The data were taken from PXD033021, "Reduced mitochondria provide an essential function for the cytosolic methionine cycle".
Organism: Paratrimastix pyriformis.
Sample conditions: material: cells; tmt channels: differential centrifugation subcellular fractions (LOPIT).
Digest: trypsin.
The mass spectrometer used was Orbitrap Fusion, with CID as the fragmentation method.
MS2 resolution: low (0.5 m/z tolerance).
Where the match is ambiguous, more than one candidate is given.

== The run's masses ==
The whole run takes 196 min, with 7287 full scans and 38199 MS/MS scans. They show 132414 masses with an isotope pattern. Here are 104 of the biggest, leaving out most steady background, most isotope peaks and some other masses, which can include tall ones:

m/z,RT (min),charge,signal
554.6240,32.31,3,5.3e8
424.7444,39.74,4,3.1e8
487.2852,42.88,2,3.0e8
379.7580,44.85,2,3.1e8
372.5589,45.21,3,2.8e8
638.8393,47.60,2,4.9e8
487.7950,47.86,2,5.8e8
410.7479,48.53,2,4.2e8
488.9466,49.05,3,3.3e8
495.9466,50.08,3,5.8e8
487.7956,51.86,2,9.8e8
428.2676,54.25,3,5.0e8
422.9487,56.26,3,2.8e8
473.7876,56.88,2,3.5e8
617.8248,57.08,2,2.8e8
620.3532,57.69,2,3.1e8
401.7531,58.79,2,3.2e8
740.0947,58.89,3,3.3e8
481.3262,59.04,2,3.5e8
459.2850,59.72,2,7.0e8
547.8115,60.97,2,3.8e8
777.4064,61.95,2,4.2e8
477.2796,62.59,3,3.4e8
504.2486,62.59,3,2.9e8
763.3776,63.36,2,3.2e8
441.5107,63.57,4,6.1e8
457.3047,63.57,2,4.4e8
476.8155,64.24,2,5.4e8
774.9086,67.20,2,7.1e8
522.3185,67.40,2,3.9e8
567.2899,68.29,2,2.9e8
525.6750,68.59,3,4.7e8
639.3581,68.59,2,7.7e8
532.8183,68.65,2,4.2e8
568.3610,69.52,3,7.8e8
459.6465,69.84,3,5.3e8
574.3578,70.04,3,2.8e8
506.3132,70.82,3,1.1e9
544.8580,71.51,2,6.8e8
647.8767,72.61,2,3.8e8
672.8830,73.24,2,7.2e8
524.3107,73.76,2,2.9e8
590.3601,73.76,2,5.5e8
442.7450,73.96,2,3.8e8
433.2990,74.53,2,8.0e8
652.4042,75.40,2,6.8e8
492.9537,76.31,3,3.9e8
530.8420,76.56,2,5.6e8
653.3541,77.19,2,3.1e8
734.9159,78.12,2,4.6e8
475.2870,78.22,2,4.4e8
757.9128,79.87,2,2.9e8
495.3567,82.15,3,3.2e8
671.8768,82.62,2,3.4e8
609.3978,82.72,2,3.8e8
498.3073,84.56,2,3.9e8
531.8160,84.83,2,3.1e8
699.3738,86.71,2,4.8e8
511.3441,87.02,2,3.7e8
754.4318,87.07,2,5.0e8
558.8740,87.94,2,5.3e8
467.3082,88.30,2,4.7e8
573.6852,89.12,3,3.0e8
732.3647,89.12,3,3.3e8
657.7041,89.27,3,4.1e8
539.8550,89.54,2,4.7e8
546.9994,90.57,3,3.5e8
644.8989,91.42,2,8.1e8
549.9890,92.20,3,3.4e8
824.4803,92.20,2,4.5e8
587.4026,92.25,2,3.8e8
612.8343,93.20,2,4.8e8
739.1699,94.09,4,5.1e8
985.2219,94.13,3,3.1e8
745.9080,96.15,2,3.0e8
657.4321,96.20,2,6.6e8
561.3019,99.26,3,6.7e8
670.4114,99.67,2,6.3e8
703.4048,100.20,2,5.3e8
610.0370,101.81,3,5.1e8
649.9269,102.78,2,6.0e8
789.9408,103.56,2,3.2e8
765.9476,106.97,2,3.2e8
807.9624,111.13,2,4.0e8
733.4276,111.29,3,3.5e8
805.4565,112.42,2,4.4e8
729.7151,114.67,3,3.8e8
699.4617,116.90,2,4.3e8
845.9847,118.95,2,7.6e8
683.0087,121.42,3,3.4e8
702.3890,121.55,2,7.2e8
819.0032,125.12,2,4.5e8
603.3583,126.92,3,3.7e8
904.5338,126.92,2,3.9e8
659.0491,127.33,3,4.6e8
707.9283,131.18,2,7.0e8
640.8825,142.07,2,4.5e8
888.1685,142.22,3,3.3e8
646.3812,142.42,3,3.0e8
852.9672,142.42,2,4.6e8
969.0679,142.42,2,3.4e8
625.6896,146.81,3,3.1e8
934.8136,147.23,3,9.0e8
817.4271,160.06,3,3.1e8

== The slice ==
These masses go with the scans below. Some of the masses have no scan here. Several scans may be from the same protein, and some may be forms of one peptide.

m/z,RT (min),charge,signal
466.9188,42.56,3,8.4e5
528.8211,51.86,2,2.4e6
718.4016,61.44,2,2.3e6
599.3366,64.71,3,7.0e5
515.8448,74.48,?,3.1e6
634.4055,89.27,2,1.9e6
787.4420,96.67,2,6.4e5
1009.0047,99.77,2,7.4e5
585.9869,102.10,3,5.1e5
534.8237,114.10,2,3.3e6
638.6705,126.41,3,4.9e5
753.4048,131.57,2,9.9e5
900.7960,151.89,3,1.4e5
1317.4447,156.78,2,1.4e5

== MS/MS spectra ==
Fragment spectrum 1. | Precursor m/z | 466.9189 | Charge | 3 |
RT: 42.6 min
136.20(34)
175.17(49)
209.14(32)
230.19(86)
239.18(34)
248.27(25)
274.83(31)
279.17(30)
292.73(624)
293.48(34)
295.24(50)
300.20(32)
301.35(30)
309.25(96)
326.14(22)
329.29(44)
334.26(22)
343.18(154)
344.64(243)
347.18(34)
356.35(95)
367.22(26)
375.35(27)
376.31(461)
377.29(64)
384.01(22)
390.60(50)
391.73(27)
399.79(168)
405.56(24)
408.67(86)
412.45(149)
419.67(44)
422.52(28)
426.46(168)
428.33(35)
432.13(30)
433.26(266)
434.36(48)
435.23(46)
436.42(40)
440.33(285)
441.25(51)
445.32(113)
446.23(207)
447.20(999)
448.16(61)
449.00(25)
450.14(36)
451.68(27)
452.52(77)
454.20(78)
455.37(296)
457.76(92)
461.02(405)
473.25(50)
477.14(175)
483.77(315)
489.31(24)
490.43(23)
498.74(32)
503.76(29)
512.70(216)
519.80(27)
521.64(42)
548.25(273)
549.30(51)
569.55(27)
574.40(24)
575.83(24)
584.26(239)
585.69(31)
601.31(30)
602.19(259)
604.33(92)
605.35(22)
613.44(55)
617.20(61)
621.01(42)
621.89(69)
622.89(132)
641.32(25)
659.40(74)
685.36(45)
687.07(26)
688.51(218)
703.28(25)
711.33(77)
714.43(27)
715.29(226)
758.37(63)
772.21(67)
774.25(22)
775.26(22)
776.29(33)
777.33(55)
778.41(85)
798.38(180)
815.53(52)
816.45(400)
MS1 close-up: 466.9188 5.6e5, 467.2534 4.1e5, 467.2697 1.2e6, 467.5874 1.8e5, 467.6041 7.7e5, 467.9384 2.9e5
Fragment annotation: 376.31 -> y1 +K(tmt), 433.26 -> y2 +G, 548.25 -> y3 +D, 711.33 -> y4 +Y, 356.35 -> y4^2, 367.22 -> b1 +(tmt)-H, 454.20 -> b2 +S, 309.25 -> b3^2 +Y, 688.51 -> b4 +A, 344.64 -> b4^2, 426.46 -> b5^2 +Y, 483.77 -> b6^2 +D, 512.70 -> b7^2 +G, 461.02 -> p-H2O^3, 377.29 -> y1 iso1, 434.36 -> y2 iso1, 549.30 -> y3 iso1
Assignment: (tmt)-HSYAYDGK(tmt) 99%

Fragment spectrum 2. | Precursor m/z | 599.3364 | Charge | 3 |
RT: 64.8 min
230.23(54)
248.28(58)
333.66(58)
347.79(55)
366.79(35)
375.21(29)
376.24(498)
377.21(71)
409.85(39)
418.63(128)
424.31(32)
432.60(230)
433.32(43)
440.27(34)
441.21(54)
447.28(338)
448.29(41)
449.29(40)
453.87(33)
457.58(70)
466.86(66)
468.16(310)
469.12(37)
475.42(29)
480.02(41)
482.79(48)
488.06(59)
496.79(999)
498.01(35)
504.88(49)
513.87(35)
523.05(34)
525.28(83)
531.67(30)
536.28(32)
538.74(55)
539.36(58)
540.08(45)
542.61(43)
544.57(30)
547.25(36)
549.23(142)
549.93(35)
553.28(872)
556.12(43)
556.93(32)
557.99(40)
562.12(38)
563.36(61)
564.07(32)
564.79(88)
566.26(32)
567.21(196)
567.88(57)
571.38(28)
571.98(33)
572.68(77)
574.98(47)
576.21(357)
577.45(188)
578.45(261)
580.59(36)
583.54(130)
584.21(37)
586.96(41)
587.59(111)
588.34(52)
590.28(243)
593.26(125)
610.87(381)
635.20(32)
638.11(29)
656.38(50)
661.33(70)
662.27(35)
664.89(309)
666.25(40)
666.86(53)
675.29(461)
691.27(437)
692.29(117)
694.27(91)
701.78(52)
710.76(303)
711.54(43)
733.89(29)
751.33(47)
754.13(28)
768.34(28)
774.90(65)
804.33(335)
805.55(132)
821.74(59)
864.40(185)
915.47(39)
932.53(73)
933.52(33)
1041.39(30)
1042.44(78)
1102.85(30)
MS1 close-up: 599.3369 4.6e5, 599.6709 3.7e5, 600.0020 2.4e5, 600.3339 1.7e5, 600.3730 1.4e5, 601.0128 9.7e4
Fragment annotation: 376.24 -> y1 +K(tmt), 447.28 -> y2 +A, 576.21 -> y3 +E, 691.27 -> y4 +D, 804.33 -> y5 +L, 664.89 -> y10^2, 468.16 -> b2 +(tmt)-TH, 694.27 -> b4 +PE, 751.33 -> b5 +G, 864.40 -> b6 +I, 432.60 -> b6^2, 496.79 -> b7^2 +Q, 553.28 -> b8^2 +L, 610.87 -> b9^2 +D, 675.29 -> b10^2 +E, 710.76 -> b11^2 +A, 547.25 -> b3-H2O, 593.26 -> p-H2O^3, 377.21 -> y1 iso1, 448.29 -> y2 iso1, 469.12 -> b2 iso1, 692.29 -> y4 iso1
Assignment: (tmt)-THPEGIQLDEAK(tmt) 99%

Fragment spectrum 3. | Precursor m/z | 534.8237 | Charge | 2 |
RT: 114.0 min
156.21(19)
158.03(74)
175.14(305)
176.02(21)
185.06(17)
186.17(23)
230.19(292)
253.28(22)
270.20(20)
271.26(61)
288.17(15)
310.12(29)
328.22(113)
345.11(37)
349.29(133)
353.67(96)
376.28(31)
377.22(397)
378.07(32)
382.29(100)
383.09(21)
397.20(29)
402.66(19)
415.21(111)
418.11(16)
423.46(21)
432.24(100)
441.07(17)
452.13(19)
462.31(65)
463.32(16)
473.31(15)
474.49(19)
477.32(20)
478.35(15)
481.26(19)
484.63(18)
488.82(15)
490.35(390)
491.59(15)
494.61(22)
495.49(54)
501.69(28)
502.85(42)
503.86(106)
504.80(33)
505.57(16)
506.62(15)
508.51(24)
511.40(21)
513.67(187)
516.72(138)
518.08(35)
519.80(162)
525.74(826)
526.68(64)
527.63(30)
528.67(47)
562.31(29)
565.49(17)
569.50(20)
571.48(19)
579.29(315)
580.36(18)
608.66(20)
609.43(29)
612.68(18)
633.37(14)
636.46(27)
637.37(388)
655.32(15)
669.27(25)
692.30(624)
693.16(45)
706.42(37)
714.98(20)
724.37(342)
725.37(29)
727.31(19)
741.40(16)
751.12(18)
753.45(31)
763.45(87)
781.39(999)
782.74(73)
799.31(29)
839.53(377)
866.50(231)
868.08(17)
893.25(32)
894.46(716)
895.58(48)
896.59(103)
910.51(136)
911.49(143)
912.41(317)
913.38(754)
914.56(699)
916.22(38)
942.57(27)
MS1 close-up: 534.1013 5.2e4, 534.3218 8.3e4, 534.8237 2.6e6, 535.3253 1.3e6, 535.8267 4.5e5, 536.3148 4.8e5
Fragment annotation: 175.14 -> y1 +R, 345.11 -> y3 +GL, 432.24 -> y4 +S, 579.29 -> y5 +F, 692.30 -> y6 +L, 377.22 -> b1 +(tmt)-F, 490.35 -> b2 +L, 637.37 -> b3 +F, 724.37 -> b4 +S, 781.39 -> b5 +G, 894.46 -> b6 +L, 158.03 -> y1-NH3, 328.22 -> y3-NH3, 415.21 -> y4-NH3, 562.31 -> y5-NH3, 706.42 -> b4-H2O, 763.45 -> b5-H2O, 349.29 -> a1, 462.31 -> a2, 609.43 -> a3, 753.45 -> a5, 866.50 -> a6, 525.74 -> p-H2O^2, 378.07 -> b1 iso1, 580.36 -> y5 iso1, 693.16 -> y6 iso1, 725.37 -> b4 iso1, 895.58 -> b6 iso1
Assignment: (tmt)-FLFSGLR 99%

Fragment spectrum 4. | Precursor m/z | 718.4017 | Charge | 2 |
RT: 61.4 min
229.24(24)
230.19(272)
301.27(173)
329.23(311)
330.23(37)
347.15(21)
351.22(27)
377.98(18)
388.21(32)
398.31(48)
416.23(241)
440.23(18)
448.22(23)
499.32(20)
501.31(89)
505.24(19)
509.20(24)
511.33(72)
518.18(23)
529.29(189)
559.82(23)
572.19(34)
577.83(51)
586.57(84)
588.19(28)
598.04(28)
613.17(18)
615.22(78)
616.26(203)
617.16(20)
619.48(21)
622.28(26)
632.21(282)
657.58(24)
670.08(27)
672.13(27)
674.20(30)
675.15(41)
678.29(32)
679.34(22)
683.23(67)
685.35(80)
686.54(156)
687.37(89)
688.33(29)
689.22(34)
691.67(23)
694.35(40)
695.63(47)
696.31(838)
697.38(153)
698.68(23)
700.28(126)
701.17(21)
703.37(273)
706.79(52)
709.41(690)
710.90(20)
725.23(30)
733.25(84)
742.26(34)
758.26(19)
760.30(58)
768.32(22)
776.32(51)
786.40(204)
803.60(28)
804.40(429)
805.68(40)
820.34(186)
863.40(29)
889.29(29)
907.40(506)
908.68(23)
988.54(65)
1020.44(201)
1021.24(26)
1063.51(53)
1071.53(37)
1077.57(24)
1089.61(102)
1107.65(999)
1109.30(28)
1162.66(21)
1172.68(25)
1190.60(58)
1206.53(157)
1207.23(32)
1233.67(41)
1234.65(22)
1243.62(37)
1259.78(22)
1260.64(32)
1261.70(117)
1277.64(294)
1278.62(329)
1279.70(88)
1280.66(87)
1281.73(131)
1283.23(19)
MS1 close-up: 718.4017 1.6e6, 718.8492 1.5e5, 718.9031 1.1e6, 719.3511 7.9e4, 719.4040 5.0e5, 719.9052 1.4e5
Fragment annotation: 347.15 -> y3 +TAR, 448.22 -> y4 +T, 632.21 -> y6 +PS, 733.25 -> y7 +T, 820.34 -> y8 +S, 907.40 -> y9 +S, 1020.44 -> y10 +L, 1107.65 -> y11 +S, 329.23 -> b1 +(tmt)-V, 416.23 -> b2 +S, 529.29 -> b3 +L, 616.26 -> b4 +S, 703.37 -> b5 +S, 804.40 -> b6 +T, 988.54 -> b8 +PS, 1089.61 -> b9 +T, 1190.60 -> b10 +T, 1261.70 -> b11 +A, 518.18 -> y5-NH3, 615.22 -> y6-NH3, 889.29 -> y9-H2O, 398.31 -> b2-H2O, 511.33 -> b3-H2O, 685.35 -> b5-H2O, 786.40 -> b6-H2O, 1071.53 -> b9-H2O, 1172.68 -> b10-H2O, 1243.62 -> b11-H2O, 301.27 -> a1, 388.21 -> a2, 501.31 -> a3, 1233.67 -> a11, 709.41 -> p-H2O^2, 617.16 -> b4 iso1, 1021.24 -> y10 iso1
Assignment: (tmt)-VSLSSTPSTTAR 99%

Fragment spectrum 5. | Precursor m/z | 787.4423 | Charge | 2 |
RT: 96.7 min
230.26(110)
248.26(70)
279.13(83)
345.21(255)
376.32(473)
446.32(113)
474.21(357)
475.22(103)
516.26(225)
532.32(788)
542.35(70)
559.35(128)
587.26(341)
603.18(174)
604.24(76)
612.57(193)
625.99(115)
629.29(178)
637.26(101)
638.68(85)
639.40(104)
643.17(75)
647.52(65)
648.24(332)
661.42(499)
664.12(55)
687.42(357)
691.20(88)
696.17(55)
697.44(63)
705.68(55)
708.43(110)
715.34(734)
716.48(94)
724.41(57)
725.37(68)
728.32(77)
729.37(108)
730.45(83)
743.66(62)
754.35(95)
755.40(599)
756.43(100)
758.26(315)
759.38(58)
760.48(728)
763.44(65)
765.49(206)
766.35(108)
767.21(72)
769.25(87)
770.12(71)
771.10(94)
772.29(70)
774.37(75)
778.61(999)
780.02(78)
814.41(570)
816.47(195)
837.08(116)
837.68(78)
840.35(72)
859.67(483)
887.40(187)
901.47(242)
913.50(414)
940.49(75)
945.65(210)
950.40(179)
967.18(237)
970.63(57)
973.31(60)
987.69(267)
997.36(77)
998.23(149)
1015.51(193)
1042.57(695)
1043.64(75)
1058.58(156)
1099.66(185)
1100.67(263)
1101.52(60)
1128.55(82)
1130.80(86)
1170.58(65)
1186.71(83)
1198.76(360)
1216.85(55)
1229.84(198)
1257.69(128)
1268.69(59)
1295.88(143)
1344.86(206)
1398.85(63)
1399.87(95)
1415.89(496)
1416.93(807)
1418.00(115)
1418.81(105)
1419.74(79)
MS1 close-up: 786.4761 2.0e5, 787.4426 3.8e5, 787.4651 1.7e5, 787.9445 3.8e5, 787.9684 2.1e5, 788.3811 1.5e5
Fragment annotation: 446.32 -> y4, 559.35 -> y5 +L, 687.42 -> y6 +Q, 816.47 -> y7 +E, 945.65 -> y8 +E, 1058.58 -> y9 +L, 1186.71 -> y10 +Q, 1257.69 -> y11 +A, 516.26 -> b3 +(tmt)-SAQ, 629.29 -> b4 +L, 758.26 -> b5 +E, 887.40 -> b6 +E, 1015.51 -> b7 +Q, 1128.55 -> b8 +L, 1399.87 -> b11 +SAL, 542.35 -> y5-NH3, 997.36 -> b7-H2O, 1268.69 -> b10-H2O, 778.61 -> p-H2O^2, 759.38 -> b5 iso1
Assignment: (tmt)-SAQLEEQLSALR 99%

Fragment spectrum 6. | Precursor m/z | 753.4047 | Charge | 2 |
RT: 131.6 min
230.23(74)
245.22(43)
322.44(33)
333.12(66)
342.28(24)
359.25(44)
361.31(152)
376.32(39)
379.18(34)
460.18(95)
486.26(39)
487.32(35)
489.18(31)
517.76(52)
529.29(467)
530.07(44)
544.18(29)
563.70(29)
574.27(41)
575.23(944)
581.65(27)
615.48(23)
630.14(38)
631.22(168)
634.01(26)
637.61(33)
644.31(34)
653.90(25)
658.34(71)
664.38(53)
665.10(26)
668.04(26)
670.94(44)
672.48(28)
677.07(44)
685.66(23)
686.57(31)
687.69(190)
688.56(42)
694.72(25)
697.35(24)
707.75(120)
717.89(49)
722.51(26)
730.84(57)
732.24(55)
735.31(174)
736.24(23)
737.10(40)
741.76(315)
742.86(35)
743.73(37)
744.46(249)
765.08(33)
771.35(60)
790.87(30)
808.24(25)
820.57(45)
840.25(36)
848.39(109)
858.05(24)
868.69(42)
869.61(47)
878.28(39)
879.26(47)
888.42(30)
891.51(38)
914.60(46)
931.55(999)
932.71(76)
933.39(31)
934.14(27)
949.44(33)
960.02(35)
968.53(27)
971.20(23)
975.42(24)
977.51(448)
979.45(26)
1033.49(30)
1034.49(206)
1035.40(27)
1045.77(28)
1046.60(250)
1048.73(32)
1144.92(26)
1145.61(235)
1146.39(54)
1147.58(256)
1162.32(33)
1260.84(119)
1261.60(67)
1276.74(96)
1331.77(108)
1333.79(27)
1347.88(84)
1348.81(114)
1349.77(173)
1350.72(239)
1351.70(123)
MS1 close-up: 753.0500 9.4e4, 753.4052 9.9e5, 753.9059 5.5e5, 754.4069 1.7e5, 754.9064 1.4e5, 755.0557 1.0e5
Fragment annotation: 359.25 -> y3 +LAR, 529.29 -> y5 +GL, 658.34 -> y6 +E, 931.55 -> y8 +C(cam)L, 1046.60 -> y9 +D, 1145.61 -> y10 +V, 361.31 -> b1 +(tmt)-M, 460.18 -> b2 +V, 575.23 -> b3 +D, 735.31 -> b4 +C(cam), 848.39 -> b5 +L, 977.51 -> b6 +E, 1034.49 -> b7 +G, 1147.58 -> b8 +L, 1260.84 -> b9 +L, 1331.77 -> b10 +A, 342.28 -> y3-NH3, 949.44 -> a6, 744.46 -> p-H2O^2, 736.24 -> b4 iso1, 932.71 -> y8 iso1, 1035.40 -> b7 iso1
Assignment: (tmt)-MVDC(cam)LEGLLAR 99%

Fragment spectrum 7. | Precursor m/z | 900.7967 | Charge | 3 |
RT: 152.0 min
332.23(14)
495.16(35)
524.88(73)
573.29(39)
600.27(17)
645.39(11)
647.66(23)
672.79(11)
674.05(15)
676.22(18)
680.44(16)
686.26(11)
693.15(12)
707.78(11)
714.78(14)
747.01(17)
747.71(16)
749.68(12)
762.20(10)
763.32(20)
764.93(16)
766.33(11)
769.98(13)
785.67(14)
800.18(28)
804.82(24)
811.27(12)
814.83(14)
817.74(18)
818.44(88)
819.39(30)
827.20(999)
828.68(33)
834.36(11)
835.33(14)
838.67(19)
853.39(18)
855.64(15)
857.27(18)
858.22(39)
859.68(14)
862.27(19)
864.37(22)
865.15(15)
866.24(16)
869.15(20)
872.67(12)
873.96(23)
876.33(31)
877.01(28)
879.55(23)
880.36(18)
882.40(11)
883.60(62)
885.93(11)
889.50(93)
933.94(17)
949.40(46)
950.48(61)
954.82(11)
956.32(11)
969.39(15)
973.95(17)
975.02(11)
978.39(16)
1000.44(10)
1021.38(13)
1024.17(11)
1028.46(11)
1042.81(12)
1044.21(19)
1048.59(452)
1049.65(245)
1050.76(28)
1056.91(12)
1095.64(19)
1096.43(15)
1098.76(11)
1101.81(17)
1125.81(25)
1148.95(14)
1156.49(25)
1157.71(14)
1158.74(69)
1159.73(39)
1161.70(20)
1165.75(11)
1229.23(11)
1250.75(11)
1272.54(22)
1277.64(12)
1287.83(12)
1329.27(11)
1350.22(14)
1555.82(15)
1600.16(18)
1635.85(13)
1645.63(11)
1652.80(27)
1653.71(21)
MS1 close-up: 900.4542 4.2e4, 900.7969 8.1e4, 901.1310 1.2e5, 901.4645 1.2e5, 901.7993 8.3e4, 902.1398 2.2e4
Fragment annotation: 1158.74 -> y10, 1272.54 -> y11 +N, 1652.80 -> y14 +PPW, 827.20 -> y14^2, 876.33 -> y15^2 +V, 949.40 -> b7, 1048.59 -> b8 +V, 1049.65 -> b8 iso1, 1159.73 -> y10 iso1, 1653.71 -> y14 iso1
Assignment: (tmt)-GISLYADVPPWNGPELDELTER 99%

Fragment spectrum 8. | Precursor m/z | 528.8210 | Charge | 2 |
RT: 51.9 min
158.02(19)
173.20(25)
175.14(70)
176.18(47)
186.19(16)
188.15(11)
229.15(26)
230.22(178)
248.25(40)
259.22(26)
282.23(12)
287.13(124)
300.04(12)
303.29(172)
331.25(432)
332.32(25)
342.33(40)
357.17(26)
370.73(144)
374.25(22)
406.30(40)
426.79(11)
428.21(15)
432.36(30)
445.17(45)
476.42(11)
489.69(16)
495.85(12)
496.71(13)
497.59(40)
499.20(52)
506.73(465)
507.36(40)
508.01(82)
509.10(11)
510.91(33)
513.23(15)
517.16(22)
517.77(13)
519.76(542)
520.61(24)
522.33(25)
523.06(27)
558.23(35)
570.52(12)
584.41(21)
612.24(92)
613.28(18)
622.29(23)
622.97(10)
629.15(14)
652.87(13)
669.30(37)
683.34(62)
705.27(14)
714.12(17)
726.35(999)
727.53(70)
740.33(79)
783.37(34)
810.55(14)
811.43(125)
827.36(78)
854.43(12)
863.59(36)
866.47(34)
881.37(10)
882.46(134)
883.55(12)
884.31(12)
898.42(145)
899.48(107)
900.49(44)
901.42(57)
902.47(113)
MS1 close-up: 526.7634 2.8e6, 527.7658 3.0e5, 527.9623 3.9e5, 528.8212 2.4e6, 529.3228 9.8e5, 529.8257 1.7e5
Fragment annotation: 175.14 -> y1 +R, 374.25 -> y4 +GAA, 445.17 -> y5 +A, 558.23 -> y6 +L, 726.35 -> y8 +PA, 331.25 -> b1 +(tmt)-T, 499.20 -> b3 +PA, 683.34 -> b5 +LA, 740.33 -> b6 +G, 811.43 -> b7 +A, 882.46 -> b8 +A, 229.15 -> y2-NH3, 357.17 -> y4-NH3, 303.29 -> a1, 783.37 -> a7, 612.24 -> b4 or y7-NH3, 519.76 -> p-H2O^2, 727.53 -> y8 iso1, 883.55 -> b8 iso1
Assignment: (tmt)-TPALAGAAR 99%

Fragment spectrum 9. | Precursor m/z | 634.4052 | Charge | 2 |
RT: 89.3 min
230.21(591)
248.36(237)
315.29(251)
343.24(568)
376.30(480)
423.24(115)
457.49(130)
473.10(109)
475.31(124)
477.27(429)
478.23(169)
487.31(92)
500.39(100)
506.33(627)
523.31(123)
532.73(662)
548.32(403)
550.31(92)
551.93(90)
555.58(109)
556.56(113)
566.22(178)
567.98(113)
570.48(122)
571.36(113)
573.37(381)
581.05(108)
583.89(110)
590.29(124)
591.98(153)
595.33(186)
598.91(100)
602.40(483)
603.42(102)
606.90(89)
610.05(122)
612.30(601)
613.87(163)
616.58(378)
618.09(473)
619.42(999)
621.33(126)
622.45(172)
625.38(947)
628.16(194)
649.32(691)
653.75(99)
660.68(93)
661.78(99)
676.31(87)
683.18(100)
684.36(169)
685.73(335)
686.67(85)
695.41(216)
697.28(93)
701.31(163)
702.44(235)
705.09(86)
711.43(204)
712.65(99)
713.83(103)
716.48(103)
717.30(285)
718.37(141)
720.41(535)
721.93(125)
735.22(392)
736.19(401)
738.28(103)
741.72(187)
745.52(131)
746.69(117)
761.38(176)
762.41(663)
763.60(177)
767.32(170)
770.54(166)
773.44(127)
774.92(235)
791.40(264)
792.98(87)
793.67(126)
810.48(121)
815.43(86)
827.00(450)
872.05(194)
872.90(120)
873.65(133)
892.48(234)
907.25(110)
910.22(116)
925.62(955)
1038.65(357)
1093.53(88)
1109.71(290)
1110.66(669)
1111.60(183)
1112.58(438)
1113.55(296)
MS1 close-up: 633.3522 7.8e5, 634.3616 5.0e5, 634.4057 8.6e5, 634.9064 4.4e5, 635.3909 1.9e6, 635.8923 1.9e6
Fragment annotation: 376.30 -> y1 +K(tmt), 477.27 -> y2 +T, 548.32 -> y3 +A, 649.32 -> y4 +T, 762.41 -> y5 +L, 925.62 -> y6 +Y, 343.24 -> b1 +(tmt)-L, 506.33 -> b2 +Y, 619.42 -> b3 +L, 720.41 -> b4 +T, 791.40 -> b5 +A, 892.48 -> b6 +T, 702.44 -> b4-H2O, 773.44 -> b5-H2O, 315.29 -> a1, 625.38 -> p-H2O^2, 763.60 -> y5 iso1
Assignment: (tmt)-LYLTATK(tmt) 99%

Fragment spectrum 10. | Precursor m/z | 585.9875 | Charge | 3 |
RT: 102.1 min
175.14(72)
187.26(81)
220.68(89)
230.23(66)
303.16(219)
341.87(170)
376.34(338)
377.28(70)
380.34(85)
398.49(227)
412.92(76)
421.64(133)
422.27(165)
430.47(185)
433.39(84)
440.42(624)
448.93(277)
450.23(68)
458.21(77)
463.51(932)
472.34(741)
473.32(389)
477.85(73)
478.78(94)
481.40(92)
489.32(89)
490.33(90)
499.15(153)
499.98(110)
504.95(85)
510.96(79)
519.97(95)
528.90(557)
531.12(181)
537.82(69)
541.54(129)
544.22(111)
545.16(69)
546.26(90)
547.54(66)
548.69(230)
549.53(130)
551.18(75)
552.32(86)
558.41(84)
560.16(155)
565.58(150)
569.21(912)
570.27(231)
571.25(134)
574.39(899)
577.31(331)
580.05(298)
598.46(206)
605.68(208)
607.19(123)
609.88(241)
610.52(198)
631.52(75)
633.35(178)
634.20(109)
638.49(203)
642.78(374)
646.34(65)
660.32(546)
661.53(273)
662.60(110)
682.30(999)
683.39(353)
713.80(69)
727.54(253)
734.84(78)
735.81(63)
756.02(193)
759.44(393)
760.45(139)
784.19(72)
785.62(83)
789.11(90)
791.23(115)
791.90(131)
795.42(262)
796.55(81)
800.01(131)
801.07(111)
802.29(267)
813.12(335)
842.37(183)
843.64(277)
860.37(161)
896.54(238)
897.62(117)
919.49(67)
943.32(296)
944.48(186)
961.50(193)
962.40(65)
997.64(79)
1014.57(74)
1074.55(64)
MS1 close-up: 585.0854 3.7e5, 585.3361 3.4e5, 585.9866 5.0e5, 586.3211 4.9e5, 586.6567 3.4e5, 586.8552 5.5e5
Fragment annotation: 175.14 -> y1 +R, 303.16 -> y3 +GA, 569.21 -> y5 +EH, 682.30 -> y6 +L, 341.87 -> y6^2, 795.42 -> y7 +L, 896.54 -> y8 +T, 448.93 -> y8^2, 997.64 -> y9 +T, 548.69 -> y10^2 +V, 660.32 -> b4, 759.44 -> b5 +V, 860.37 -> b6 +T, 961.50 -> b7 +T, 481.40 -> b7^2, 1074.55 -> b8 +L, 537.82 -> b8^2, 727.54 -> b11^2 +LEH, 756.02 -> b12^2 +G, 791.90 -> b13^2 +A, 551.18 -> y5-H2O, 472.34 -> b7-H2O^2, 528.90 -> b8-H2O^2, 580.05 -> p-H2O^3, 570.27 -> y5 iso1, 683.39 -> y6 iso1, 760.45 -> b5 iso1, 796.55 -> y7 iso1, 897.62 -> y8 iso1, 962.40 -> b7 iso1
Assignment: (tmt)-TVDDVTTLLEHGAR 99%

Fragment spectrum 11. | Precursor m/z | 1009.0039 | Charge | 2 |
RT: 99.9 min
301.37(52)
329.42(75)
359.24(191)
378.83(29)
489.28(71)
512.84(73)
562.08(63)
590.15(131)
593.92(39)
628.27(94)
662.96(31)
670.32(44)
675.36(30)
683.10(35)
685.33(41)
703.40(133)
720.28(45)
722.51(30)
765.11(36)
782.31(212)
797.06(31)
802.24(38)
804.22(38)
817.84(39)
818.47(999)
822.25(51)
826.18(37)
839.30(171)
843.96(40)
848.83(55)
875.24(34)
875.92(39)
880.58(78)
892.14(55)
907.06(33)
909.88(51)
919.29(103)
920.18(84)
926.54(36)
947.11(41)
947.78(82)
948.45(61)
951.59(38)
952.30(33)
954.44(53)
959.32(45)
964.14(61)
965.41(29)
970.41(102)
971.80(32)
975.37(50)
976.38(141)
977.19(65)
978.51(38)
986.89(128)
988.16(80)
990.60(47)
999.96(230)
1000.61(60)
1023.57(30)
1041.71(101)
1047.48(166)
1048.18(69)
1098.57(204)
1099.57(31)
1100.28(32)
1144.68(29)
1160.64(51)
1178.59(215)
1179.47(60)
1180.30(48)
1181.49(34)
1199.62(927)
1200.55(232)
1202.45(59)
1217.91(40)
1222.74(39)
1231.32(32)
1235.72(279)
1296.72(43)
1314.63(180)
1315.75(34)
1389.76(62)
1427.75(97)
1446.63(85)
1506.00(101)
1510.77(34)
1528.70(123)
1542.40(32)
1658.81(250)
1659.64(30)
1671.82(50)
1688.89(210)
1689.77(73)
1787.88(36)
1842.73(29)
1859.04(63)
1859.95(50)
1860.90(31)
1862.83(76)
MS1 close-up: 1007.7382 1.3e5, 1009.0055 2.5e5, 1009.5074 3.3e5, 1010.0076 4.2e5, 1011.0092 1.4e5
Fragment annotation: 359.24 -> y3 +ALR, 628.27 -> y6 +GPD, 782.31 -> y8 +PG, 839.30 -> y9 +G, 970.41 -> y10 +M, 1041.71 -> y11 +A, 1098.57 -> y12 +G, 1199.62 -> y13 +T, 1314.63 -> y14 +D, 1427.75 -> y15 +L, 1528.70 -> y16 +T, 1688.89 -> y17 +C(cam), 329.42 -> b1 +(tmt)-V, 489.28 -> b2 +C(cam), 590.15 -> b3 +T, 703.40 -> b4 +L, 818.47 -> b5 +D, 919.29 -> b6 +T, 976.38 -> b7 +G, 1047.48 -> b8 +A, 1178.59 -> b9 +M, 1235.72 -> b10 +G, 1389.76 -> b12 +PG, 1446.63 -> b13 +G, 1658.81 -> b15 +PD, 1023.57 -> y11-H2O, 1296.72 -> y14-H2O, 1510.77 -> y16-H2O, 1671.82 -> y17-NH3, 1160.64 -> b9-H2O, 301.37 -> a1, 675.36 -> a4, 948.45 -> a7, 999.96 -> p-H2O^2, 977.19 -> b7 iso1, 1099.57 -> y12 iso1, 1179.47 -> b9 iso1, 1200.55 -> y13 iso1, 1315.75 -> y14 iso1, 1659.64 -> b15 iso1, 1689.77 -> y17 iso1
Assignment: (tmt)-VC(cam)TLDTGAMGPGGPDALR 99%

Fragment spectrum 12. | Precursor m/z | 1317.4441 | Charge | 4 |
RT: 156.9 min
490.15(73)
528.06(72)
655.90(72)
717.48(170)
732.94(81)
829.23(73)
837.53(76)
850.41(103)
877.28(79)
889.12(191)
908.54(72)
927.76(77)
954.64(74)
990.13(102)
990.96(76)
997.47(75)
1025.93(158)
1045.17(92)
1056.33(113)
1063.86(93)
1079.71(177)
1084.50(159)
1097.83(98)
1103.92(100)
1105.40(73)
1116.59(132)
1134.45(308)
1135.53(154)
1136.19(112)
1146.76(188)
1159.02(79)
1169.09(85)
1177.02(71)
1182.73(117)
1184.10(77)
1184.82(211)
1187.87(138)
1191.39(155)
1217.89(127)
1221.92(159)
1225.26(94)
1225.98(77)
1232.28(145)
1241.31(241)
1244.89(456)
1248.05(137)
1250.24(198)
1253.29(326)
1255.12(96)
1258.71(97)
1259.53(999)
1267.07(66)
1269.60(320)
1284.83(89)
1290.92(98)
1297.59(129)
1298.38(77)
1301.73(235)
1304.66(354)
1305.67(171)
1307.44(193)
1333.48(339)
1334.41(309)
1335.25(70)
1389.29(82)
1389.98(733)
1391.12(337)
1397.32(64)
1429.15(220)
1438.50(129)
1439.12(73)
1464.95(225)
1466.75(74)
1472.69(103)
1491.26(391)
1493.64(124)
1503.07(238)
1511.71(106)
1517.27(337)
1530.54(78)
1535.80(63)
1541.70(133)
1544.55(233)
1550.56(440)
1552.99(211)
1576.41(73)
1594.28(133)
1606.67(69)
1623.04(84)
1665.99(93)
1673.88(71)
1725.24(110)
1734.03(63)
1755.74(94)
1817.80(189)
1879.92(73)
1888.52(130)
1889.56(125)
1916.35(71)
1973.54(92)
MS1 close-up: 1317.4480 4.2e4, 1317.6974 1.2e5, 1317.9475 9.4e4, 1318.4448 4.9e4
Fragment annotation: -
Assignment: no confident match

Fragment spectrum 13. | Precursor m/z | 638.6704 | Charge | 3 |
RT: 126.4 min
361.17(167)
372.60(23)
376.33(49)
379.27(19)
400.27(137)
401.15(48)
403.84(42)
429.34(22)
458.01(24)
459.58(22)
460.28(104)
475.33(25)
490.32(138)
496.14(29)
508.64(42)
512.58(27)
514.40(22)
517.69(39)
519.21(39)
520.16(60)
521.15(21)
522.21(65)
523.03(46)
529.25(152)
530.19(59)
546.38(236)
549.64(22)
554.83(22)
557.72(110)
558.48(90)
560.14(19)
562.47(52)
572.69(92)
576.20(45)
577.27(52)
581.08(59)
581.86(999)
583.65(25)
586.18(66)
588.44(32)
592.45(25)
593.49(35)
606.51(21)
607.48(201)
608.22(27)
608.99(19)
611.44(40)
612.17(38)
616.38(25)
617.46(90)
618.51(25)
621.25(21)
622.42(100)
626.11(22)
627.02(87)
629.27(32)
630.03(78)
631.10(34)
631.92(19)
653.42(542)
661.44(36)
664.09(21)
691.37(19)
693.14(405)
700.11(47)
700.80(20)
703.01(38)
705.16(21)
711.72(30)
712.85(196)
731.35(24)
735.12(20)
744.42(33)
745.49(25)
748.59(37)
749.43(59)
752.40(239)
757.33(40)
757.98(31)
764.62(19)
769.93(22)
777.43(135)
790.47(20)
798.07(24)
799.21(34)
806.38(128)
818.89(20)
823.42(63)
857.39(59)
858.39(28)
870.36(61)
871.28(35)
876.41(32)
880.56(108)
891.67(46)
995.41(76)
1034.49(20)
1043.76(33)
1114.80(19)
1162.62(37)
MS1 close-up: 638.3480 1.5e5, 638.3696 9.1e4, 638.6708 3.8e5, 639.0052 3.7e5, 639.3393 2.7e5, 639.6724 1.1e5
Fragment annotation: 361.17 -> y2 +WR, 490.32 -> y3 +E, 653.42 -> y4 +Y, 752.40 -> y5 +V, 823.42 -> y6 +A, 880.56 -> y7 +G, 995.41 -> y8 +D, 749.43 -> b5, 460.28 -> b7^2 +GL, 1162.62 -> b10 +DGA, 581.86 -> b10^2, 712.85 -> b12^2 +VY, 777.43 -> b13^2 +E, 622.42 -> b11-H2O^2, 806.38 -> b6 or y6-NH3
Assignment: (tmt)-YLATAGLDGAVYEWR 99%

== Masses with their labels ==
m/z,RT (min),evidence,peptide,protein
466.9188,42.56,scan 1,(tmt)-HSYAYDGK(tmt),E3 ubiquitin-protein ligase (A0ABQ8UMF3)
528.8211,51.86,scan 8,(tmt)-TPALAGAAR,"alpha-1,6-mannosyl-glycoprotein 6-beta-N-acetylglucosaminyltransferase (A0ABQ8UUD4)"
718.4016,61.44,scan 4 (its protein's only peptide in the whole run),(tmt)-VSLSSTPSTTAR,Kinesin-like protein (A0ABQ8UVW2) (rests on one peptide)
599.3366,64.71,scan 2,(tmt)-THPEGIQLDEAK(tmt),Kinesin heavy chain (A0ABQ8UG90)
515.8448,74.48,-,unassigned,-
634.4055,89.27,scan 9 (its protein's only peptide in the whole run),(tmt)-LYLTATK(tmt),Transmembrane protein (A0ABQ8UAZ3) (rests on one peptide)
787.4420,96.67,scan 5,(tmt)-SAQLEEQLSALR,Kinesin heavy chain (A0ABQ8UG90)
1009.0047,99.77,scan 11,(tmt)-VC(cam)TLDTGAMGPGGPDALR,"alpha-1,6-mannosyl-glycoprotein 6-beta-N-acetylglucosaminyltransferase (A0ABQ8UUD4)"
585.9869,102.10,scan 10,(tmt)-TVDDVTTLLEHGAR,Kinesin heavy chain (A0ABQ8UG90)
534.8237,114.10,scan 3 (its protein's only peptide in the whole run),(tmt)-FLFSGLR,Exosome complex component RRP41 (A0ABQ8UI16) (rests on one peptide)
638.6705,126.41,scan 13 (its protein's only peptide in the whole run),(tmt)-YLATAGLDGAVYEWR,Flagellar associated protein (A0ABQ8UMR4) (rests on one peptide)
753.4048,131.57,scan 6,(tmt)-MVDC(cam)LEGLLAR,E3 ubiquitin-protein ligase (A0ABQ8UMF3)
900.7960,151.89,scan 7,(tmt)-GISLYADVPPWNGPELDELTER,E3 ubiquitin-protein ligase (A0ABQ8UMF3)
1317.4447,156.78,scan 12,unassigned,-

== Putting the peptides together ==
- Scans 1, 6 and 7: 3 peptides of E3 ubiquitin-protein ligase (PAPYR_5721, A0ABQ8UMF3). These scans cover residues 330-337, 1139-1149 and 1184-1205 of its 1622 residues.
- Scans 2, 5 and 10: 3 peptides of Kinesin heavy chain (PAPYR_5953, A0ABQ8UG90). These scans cover residues 381-394, 477-488 and 1204-1215 of its 1842 residues.
- Scans 8 and 11: 2 peptides of alpha-1,6-mannosyl-glycoprotein 6-beta-N-acetylglucosaminyltransferase (PAPYR_1100, A0ABQ8UUD4). These scans cover residues 337-354 and 394-402 of its 463 residues.